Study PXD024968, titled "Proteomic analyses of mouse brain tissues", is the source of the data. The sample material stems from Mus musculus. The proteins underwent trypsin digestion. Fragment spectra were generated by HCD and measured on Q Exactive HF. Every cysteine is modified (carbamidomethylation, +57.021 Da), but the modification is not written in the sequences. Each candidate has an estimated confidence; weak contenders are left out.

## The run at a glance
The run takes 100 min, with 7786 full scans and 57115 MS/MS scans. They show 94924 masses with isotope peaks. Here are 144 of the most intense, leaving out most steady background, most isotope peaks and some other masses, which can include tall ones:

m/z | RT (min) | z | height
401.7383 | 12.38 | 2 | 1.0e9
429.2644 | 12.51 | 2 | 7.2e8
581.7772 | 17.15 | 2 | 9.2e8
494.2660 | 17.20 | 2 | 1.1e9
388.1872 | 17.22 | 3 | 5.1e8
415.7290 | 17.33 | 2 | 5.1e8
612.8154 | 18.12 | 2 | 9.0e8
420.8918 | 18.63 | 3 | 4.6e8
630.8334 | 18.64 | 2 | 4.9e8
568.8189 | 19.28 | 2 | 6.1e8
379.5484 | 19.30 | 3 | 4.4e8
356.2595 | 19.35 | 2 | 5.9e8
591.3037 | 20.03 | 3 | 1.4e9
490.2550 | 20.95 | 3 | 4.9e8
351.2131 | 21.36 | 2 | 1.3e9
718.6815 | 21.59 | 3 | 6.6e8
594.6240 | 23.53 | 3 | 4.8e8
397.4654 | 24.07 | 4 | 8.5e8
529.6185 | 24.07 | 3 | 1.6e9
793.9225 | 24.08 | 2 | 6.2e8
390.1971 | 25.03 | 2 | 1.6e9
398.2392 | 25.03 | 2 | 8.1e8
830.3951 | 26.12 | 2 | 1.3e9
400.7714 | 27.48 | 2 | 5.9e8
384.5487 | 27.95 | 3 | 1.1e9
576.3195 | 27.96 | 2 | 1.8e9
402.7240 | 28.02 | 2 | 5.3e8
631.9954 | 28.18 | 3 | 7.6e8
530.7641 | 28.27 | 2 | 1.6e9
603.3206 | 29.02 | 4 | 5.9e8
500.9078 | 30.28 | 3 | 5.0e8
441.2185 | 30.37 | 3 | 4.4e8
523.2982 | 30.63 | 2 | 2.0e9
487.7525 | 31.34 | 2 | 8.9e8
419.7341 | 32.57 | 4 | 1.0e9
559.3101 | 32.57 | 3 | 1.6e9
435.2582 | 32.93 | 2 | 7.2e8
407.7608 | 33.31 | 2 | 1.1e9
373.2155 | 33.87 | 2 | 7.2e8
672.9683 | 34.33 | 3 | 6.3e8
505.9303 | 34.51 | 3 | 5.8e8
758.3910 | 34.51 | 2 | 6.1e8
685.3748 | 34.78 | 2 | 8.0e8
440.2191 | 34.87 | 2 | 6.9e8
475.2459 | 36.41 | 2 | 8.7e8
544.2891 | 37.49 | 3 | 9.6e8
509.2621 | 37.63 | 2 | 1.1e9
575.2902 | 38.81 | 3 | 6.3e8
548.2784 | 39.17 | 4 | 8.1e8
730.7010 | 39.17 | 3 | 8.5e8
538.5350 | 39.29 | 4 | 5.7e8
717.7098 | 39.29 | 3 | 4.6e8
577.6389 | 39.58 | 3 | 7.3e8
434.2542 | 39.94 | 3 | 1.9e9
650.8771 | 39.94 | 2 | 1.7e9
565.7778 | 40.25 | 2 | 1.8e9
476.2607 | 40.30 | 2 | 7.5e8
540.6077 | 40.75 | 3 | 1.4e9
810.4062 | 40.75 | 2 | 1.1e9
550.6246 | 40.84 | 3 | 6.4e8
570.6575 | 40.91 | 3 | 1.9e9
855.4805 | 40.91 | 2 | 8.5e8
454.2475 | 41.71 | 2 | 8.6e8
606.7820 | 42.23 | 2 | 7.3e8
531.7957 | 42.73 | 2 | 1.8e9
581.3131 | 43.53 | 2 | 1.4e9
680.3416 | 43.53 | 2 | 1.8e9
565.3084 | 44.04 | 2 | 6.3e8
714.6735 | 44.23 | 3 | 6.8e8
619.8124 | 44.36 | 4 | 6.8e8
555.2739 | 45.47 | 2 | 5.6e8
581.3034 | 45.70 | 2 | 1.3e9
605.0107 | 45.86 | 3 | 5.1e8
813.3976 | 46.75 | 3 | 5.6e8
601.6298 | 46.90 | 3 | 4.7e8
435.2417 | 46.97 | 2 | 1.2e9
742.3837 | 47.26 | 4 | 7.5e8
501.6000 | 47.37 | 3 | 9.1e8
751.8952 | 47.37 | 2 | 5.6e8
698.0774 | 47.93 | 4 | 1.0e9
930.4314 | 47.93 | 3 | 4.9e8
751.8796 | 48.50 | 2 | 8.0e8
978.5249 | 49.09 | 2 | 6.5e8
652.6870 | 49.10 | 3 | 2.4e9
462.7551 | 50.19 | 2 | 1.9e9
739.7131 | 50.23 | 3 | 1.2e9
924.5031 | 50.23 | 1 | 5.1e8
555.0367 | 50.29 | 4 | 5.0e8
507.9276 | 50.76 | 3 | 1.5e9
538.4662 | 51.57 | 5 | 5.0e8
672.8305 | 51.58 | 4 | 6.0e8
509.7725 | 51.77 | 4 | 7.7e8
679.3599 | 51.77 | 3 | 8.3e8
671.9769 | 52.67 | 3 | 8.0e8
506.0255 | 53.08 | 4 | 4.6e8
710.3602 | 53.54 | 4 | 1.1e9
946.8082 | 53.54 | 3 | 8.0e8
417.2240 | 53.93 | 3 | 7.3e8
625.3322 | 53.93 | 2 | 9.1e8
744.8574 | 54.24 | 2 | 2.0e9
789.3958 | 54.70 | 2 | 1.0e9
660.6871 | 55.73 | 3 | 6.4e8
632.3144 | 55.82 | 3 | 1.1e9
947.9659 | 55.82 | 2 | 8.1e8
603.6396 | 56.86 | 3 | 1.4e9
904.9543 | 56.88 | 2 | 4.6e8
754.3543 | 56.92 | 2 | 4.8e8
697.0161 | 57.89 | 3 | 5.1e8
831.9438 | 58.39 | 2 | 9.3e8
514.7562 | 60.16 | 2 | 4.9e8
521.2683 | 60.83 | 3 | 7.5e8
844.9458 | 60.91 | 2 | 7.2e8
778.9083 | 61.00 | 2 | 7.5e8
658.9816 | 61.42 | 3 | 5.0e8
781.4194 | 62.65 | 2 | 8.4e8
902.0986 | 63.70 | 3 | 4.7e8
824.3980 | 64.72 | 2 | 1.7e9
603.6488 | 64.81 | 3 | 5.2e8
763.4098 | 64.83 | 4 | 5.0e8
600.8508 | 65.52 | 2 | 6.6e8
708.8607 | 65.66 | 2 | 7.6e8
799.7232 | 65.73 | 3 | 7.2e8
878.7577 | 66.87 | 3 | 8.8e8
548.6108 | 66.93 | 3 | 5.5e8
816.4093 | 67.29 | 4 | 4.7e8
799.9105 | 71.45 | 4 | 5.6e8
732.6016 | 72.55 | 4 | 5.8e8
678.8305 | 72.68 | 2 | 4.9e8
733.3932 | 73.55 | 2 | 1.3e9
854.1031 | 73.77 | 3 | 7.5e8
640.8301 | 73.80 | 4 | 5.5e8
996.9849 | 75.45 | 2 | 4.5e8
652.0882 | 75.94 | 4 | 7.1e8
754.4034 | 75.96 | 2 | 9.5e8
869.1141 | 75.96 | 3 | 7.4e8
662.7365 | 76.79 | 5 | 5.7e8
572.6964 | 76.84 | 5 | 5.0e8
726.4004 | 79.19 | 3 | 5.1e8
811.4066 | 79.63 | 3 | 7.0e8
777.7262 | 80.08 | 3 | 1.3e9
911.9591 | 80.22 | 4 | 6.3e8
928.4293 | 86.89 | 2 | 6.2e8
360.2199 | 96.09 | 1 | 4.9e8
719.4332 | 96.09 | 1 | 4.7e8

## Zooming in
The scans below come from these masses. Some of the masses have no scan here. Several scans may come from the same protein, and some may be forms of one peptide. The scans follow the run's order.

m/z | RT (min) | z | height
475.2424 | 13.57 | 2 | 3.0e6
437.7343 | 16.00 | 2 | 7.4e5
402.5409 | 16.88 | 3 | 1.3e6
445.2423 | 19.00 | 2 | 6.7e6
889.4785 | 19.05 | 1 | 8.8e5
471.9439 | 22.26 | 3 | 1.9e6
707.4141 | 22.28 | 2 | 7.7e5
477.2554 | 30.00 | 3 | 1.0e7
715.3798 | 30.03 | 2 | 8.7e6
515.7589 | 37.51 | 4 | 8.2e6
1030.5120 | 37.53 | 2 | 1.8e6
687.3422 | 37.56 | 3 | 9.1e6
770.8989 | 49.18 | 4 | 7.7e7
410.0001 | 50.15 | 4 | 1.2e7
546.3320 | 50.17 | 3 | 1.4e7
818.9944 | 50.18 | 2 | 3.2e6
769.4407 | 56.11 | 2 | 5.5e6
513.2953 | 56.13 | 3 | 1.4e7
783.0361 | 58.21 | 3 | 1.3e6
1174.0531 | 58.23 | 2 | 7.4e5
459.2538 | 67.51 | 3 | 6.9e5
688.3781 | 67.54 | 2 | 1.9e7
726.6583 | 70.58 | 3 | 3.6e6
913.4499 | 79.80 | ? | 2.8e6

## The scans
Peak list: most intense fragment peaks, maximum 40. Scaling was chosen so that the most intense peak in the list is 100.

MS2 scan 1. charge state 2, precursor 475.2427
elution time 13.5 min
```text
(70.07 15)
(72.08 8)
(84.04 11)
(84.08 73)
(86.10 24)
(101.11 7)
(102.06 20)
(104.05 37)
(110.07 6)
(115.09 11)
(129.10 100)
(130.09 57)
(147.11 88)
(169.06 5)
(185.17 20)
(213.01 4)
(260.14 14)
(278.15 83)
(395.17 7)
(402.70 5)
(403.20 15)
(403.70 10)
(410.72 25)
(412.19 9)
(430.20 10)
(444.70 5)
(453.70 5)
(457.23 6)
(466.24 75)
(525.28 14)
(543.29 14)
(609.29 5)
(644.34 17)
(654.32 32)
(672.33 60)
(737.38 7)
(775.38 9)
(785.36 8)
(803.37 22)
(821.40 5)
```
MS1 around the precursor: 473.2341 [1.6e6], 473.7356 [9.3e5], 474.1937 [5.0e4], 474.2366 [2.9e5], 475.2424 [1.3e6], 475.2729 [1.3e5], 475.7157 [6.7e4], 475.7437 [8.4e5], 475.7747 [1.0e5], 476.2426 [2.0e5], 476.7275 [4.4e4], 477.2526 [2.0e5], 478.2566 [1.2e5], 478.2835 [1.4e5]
Matched peaks:
147.11 → y1 +K
278.15 → y2 +M
410.72 → y7^2
430.20 → b4
543.29 → b5 +L
672.33 → b6 +E
803.37 → b7 +M
129.10 → y1-H2O
130.09 → y1-NH3
260.14 → y2-H2O
169.06 → b2-H2O
412.19 → b4-H2O
525.28 → b5-H2O
654.32 → b6-H2O
785.36 → b7-H2O
102.06 → a1
644.34 → a6
775.38 → a7
466.24 → precursor-H2O^2
84.04 → E-H2O immonium
84.08 → K-NH3 immonium
86.10 → L/I immonium
101.11 → K immonium
104.05 → M immonium
Candidates:
* EGSRLEMK: 99%

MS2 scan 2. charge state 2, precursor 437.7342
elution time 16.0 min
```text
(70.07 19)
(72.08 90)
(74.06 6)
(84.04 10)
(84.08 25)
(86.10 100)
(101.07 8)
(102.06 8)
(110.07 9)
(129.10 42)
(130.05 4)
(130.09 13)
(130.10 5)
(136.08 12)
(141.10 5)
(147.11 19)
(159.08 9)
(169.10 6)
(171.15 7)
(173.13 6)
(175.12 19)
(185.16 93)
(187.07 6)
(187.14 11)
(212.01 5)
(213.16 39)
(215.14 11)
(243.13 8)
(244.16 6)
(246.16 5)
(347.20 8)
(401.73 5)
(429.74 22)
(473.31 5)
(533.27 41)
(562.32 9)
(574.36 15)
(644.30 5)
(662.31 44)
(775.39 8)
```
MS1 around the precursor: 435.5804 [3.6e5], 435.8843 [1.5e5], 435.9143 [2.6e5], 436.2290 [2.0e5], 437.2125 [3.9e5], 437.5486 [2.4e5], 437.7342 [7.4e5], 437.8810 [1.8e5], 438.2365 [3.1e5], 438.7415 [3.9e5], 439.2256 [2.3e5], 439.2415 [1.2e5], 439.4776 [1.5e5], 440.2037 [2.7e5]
Matched peaks:
175.12 → y1 +R
246.16 → y2 +A
347.20 → y3 +T
533.27 → y5 +GE
662.31 → y6 +E
775.39 → y7 +L
213.16 → b2 +VL
644.30 → y6-H2O
185.16 → a2
159.08 → int EG-CO
187.07 → int EG
215.14 → int LE-CO
243.13 → int LE
72.08 → V immonium
74.06 → T immonium
84.04 → E-H2O immonium
86.10 → L/I immonium
102.06 → E immonium
Candidates:
* VLEGETAR: 99%

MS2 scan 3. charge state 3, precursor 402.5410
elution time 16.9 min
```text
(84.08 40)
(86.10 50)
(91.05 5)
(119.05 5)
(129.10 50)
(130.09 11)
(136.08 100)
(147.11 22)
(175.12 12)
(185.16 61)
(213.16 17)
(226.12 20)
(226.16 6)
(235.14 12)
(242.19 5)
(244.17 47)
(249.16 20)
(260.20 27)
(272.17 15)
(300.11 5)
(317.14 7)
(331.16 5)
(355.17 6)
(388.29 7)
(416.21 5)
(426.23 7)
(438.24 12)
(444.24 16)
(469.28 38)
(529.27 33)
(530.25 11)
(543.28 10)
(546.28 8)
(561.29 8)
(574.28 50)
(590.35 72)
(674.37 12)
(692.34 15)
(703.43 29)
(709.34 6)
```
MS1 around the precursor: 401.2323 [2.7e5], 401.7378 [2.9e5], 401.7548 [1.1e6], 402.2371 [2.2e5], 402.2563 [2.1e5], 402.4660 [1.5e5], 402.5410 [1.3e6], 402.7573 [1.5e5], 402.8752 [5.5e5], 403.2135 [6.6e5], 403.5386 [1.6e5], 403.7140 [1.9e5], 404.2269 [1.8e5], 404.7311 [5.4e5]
Matched peaks:
147.11 → y1 +K
244.17 → y2 +P
469.28 → y4 +PQ
235.14 → y4^2
317.14 → b2 +CR
416.21 → b3 +V
574.28 → b5 +TG
530.25 → b9^2
129.10 → y1-H2O
130.09 → y1-NH3
226.16 → y2-H2O
300.11 → b2-NH3
546.28 → a5
84.08 → K-NH3 immonium
136.08 → Y immonium
Candidates:
* CRVTGYPQPK: 99%

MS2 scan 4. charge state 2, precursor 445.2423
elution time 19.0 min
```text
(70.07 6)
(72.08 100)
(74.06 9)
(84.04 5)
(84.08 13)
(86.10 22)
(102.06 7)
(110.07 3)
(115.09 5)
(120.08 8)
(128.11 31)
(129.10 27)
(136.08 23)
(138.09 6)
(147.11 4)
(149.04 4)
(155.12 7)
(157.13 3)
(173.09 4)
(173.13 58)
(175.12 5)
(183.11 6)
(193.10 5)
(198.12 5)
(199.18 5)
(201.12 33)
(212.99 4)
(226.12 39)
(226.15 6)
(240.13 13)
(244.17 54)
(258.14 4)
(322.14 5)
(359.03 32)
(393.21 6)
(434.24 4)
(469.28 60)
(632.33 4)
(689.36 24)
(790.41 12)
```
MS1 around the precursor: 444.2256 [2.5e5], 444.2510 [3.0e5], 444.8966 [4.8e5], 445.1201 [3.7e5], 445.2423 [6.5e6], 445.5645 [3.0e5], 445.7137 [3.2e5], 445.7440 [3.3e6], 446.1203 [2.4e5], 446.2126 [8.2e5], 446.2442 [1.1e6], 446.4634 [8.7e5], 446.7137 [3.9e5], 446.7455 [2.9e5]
Against scan 3, this peptide measures about 316.13 Da lighter. Recurring here: scan 3's y1, y2 and y4. Shifted by that mass: that scan's b5 to 258.14 (b3 here).
Matched peaks:
147.11 → y1 +K
244.17 → y2 +P
469.28 → y4 +PQ
632.33 → y5 +Y
689.36 → y6 +G
790.41 → y7 +T
201.12 → b2 +VT
258.14 → b3 +G
129.10 → y1-H2O
226.15 → y2-H2O
183.11 → b2-H2O
240.13 → b3-H2O
173.13 → a2
198.12 → int PQ-CO
226.12 → int PQ
322.14 → int TGY
70.07 → P immonium
72.08 → V immonium
74.06 → T immonium
84.04 → Q-NH3 immonium
84.08 → K-NH3 immonium
136.08 → Y immonium
Candidates:
* VTGYPQPK: 99%

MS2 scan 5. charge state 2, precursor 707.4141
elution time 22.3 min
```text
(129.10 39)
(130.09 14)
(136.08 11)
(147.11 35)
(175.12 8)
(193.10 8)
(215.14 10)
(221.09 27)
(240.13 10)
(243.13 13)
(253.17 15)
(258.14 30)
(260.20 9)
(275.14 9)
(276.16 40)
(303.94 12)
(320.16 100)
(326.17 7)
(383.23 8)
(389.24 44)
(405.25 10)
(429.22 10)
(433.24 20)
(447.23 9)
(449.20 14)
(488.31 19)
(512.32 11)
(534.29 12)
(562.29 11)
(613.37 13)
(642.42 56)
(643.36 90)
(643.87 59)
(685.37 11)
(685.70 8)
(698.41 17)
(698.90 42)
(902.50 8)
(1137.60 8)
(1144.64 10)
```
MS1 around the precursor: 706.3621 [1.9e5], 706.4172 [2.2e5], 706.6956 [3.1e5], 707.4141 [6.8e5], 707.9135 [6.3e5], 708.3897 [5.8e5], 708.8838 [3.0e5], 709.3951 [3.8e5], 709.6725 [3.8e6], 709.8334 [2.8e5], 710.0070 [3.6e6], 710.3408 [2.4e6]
Matched peaks:
147.11 → y1 +K
260.20 → y2 +L
902.50 → y9
1144.64 → y11 +IE
512.32 → b4
129.10 → y1-H2O
130.09 → y1-NH3
253.17 → b2-NH3
1137.60 → b11-NH3
698.41 → precursor-H2O^2
698.90 → precursor-NH3^2
Candidates:
* IRIEGTRGEAALK: 90%

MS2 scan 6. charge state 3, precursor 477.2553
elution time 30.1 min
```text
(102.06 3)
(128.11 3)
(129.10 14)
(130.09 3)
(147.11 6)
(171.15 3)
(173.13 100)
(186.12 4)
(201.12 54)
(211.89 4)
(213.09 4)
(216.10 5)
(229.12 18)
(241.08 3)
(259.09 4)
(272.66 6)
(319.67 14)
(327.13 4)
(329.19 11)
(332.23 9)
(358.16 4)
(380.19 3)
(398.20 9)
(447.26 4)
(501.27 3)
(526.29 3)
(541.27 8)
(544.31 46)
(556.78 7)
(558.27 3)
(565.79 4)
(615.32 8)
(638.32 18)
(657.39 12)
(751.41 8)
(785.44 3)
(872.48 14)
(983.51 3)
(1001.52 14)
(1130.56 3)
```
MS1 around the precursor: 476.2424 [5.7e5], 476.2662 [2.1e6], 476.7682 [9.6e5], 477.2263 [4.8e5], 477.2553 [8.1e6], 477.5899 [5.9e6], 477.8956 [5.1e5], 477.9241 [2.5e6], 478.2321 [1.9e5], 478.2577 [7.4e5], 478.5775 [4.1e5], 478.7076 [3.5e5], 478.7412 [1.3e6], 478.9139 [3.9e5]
Matched peaks:
147.11 → y1 +K
332.23 → y3 +GK
447.26 → y4 +D
544.31 → y5 +P
272.66 → y5^2
657.39 → y6 +L
785.44 → y7 +Q
872.48 → y8 +S
1001.52 → y9 +E
501.27 → y9^2
1130.56 → y10 +E
565.79 → y10^2
615.32 → y11^2 +V
201.12 → b2 +SL
558.27 → b5 +VEE
983.51 → b9
129.10 → y1-H2O
130.09 → y1-NH3
526.29 → y5-H2O
556.78 → y10-H2O^2
173.13 → a2
186.12 → int GK
213.09 → int PD
216.10 → int SQ
229.12 → int VE
241.08 → int EE-H2O
259.09 → int EE
358.16 → int VEE
398.20 → int PDGK
102.06 → E immonium
Candidates:
* SLVEESQLPDGKK: 99%
Probably mixed in: TVLPPDGPR, charge 2, m/z 476.27; its peaks: y3 329.19, y5 541.27, y6 638.32, y7 751.41

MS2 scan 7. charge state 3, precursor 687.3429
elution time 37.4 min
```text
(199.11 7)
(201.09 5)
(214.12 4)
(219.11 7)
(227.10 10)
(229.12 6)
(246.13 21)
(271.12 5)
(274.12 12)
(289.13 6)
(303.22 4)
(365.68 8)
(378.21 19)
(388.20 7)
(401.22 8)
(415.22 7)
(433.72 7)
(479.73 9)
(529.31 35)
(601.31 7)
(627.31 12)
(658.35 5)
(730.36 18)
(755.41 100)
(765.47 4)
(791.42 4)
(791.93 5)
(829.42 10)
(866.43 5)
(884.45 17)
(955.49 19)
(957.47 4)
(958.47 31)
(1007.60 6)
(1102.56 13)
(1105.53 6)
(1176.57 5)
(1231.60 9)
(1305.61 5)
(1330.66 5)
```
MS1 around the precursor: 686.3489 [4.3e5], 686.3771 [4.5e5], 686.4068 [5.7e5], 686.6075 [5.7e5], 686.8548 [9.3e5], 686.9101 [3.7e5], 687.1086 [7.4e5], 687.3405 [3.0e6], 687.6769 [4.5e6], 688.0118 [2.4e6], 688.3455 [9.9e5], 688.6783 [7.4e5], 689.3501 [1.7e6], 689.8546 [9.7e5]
Matched peaks:
303.22 → y2 +RK
529.31 → y4 +PE
658.35 → y5 +E
755.41 → y6 +P
378.21 → y6^2
884.45 → y7 +E
955.49 → y8 +A
1102.56 → y9 +F
1231.60 → y10 +E
1330.66 → y11 +V
289.13 → b2 +CK
388.20 → b3 +V
601.31 → b5 +NV
730.36 → b6 +E
365.68 → b6^2
829.42 → b7 +V
415.22 → b7^2
958.47 → b8 +E
479.73 → b8^2
1105.53 → b9 +F
1176.57 → b10 +A
1305.61 → b11 +E
866.43 → y7-H2O
433.72 → y7-H2O^2
271.12 → b2-H2O
199.11 → int EP-CO
201.09 → int AE
214.12 → int VN
219.11 → int FA
227.10 → int EP
229.12 → int VE
Candidates:
* CKVNVEVEFAEPEPERK: 99%

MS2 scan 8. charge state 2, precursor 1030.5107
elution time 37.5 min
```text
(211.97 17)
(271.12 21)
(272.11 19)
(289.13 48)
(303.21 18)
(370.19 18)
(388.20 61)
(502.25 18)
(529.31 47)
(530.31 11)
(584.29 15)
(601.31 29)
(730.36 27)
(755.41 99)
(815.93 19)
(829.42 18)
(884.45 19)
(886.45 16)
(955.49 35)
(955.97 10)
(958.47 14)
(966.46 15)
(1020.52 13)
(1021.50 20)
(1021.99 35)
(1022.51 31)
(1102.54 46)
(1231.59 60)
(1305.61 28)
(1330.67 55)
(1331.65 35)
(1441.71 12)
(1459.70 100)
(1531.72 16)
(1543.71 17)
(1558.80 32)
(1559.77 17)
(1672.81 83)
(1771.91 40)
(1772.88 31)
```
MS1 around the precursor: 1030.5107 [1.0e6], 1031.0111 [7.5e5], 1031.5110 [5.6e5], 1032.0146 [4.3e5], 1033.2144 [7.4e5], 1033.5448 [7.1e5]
Same neutral mass as scan 7, at another charge and at about the same time. Recurring here: scan 7's y2, y4, y6, y7, y8, y9, y10 and y11.
Matched peaks:
303.21 → y2 +RK
529.31 → y4 +PE
755.41 → y6 +PE
884.45 → y7 +E
955.49 → y8 +A
1102.54 → y9 +F
1231.59 → y10 +E
1330.67 → y11 +V
1459.70 → y12 +E
1558.80 → y13 +V
1672.81 → y14 +N
1771.91 → y15 +V
886.45 → y15^2
289.13 → b2 +CK
388.20 → b3 +V
502.25 → b4 +N
601.31 → b5 +V
730.36 → b6 +E
829.42 → b7 +V
958.47 → b8 +E
1305.61 → b11 +FAE
1531.72 → b13 +PE
1441.71 → y12-H2O
271.12 → b2-H2O
272.11 → b2-NH3
370.19 → b3-H2O
584.29 → b5-NH3
1021.50 → precursor-H2O^2
1021.99 → precursor-NH3^2
Candidates:
* CKVNVEVEFAEPEPERK: 99%

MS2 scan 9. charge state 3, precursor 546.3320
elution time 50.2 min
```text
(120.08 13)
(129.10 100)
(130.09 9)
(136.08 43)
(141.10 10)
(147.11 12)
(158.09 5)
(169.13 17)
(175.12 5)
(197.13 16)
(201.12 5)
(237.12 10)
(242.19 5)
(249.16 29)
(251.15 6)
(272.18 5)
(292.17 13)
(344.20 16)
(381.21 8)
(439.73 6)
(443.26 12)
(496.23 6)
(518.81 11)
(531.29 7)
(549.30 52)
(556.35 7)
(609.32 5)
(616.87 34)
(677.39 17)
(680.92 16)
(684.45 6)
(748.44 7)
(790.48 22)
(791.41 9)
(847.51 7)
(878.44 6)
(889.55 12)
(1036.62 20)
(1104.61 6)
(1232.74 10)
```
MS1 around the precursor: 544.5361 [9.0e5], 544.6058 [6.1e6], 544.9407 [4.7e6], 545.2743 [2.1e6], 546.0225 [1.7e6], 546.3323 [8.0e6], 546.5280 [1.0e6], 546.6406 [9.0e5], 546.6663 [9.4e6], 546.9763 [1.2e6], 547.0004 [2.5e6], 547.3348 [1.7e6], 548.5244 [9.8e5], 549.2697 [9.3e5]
Matched peaks:
147.11 → y1 +K
381.21 → y3 +SF
549.30 → y5 +PA
677.39 → y6 +K
790.48 → y7 +L
889.55 → y8 +V
1036.62 → y9 +F
518.81 → y9^2
1232.74 → y11 +PV
616.87 → y11^2
680.92 → y12^2 +K
748.44 → b6
847.51 → b7 +V
129.10 → y1-H2O
130.09 → y1-NH3
531.29 → y5-H2O
249.16 → a2
169.13 → int PV-CO
197.13 → int PV
242.19 → int LK
292.17 → int YK
344.20 → int PVF
443.26 → int PVFV
556.35 → int PVFVL
684.45 → int PVFVLK
120.08 → F immonium
136.08 → Y immonium
Candidates:
* LYKPVFVLKPASFK: 99%

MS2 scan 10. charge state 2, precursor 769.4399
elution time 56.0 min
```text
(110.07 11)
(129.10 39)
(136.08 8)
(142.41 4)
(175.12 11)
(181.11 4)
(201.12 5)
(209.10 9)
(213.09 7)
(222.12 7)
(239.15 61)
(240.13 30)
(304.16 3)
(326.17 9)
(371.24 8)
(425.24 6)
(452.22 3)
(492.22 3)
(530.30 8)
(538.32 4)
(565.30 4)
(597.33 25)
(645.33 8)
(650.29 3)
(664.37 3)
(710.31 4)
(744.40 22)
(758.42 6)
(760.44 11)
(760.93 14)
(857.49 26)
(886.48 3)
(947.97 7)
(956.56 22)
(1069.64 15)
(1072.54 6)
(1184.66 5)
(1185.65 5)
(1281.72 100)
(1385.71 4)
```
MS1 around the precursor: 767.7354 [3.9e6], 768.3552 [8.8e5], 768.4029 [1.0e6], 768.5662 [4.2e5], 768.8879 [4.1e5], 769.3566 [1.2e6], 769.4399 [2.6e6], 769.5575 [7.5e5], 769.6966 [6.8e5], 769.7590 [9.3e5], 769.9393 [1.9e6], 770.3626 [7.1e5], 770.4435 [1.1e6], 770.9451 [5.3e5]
Matched peaks:
175.12 → y1 +R
371.24 → y3 +PV
597.33 → y5 +PE
744.40 → y6 +F
857.49 → y7 +L
956.56 → y8 +V
1069.64 → y9 +I
1184.66 → y10 +D
1281.72 → y11 +P
239.15 → b2-H2O
240.13 → b2-NH3
452.22 → b4-NH3
565.30 → b5-NH3
664.37 → b6-NH3
760.44 → precursor-H2O^2
760.93 → precursor-NH3^2
213.09 → int PD
326.17 → int PDI
425.24 → int PDIV
538.32 → int PDIVL
Candidates:
* QKPDIVLFPEPVR: 99%

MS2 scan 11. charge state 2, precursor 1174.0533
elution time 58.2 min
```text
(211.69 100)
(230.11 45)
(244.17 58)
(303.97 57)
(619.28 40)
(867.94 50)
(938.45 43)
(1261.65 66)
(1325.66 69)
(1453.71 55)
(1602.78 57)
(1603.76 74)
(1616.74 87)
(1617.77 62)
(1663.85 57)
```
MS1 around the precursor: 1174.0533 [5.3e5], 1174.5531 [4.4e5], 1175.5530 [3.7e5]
Matched peaks:
244.17 → y2 +PK
1325.66 → y11
1453.71 → y12 +Q
1616.74 → y13 +Y
230.11 → b2 +TQ
1261.65 → y11-CH4SO
Candidates:
* TQQEMLYQTQM(+15.99)STFIQEPK: 90%

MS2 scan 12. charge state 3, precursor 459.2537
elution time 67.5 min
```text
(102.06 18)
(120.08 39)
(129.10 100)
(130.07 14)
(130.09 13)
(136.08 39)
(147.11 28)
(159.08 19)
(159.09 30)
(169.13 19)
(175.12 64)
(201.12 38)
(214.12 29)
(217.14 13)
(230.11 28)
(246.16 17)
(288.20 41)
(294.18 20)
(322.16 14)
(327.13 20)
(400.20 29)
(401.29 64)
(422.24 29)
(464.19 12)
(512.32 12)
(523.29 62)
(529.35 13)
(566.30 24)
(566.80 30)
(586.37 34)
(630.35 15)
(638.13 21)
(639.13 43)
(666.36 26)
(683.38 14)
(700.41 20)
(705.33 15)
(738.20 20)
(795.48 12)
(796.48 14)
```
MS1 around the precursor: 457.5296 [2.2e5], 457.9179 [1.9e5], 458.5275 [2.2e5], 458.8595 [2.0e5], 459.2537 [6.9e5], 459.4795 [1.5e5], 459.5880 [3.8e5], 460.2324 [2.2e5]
Matched peaks:
175.12 → y1 +R
288.20 → y2 +I
401.29 → y3 +L
529.35 → y4 +Q
586.37 → y5 +G
700.41 → y6 +N
214.12 → b2 +VN
400.20 → b3 +W
512.32 → y4-NH3
683.38 → y6-NH3
464.19 → int NWY
136.08 → Y immonium
159.09 → W immonium
Candidates:
* VNWYLNGQLIR: 99%

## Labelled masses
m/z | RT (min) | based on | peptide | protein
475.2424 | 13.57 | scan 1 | EGSRLEMK | Ttn
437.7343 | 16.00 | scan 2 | VLEGETAR | Ttn
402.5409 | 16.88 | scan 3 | CRVTGYPQPK | Ttn
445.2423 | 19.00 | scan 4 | VTGYPQPK | Ttn
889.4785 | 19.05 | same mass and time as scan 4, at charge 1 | VTGYPQPK | Ttn
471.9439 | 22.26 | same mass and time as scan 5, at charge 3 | IRIEGTRGEAALK | Ttn
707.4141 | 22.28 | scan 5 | IRIEGTRGEAALK | Ttn
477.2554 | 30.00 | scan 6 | SLVEESQLPDGKK | Ttn
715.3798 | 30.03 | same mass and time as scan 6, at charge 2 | SLVEESQLPDGKK | Ttn
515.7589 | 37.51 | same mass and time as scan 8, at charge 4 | CKVNVEVEFAEPEPERK | Ttn
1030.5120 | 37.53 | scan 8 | CKVNVEVEFAEPEPERK | Ttn
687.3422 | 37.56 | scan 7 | CKVNVEVEFAEPEPERK | Ttn
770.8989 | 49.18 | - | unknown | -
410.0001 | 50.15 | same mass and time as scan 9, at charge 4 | LYKPVFVLKPASFK | Ttn
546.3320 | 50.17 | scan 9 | LYKPVFVLKPASFK | Ttn
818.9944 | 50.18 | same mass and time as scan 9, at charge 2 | LYKPVFVLKPASFK | Ttn
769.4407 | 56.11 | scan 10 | QKPDIVLFPEPVR | Ttn
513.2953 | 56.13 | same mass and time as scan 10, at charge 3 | QKPDIVLFPEPVR | Ttn
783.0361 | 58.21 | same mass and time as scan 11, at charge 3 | TQQEMLYQTQM(+15.99)STFIQEPK | Ttn
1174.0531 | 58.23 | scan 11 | TQQEMLYQTQM(+15.99)STFIQEPK | Ttn
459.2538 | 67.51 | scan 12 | VNWYLNGQLIR | Ttn
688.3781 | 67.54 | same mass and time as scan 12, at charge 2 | VNWYLNGQLIR | Ttn
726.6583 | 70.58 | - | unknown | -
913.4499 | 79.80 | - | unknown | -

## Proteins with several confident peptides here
- Scans 1, 2, 3, 4, 5, 6, 7, 8, 9, 10, 11 and 12: 11 peptides of Titin (Ttn, A2ASS6). These scans cover residues 1185-1203, 1460-1473, 1575-1582, 1610-1622, 1649-1665, 1805-1817, 1845-1865 and 1868-1888 of its 35213 residues.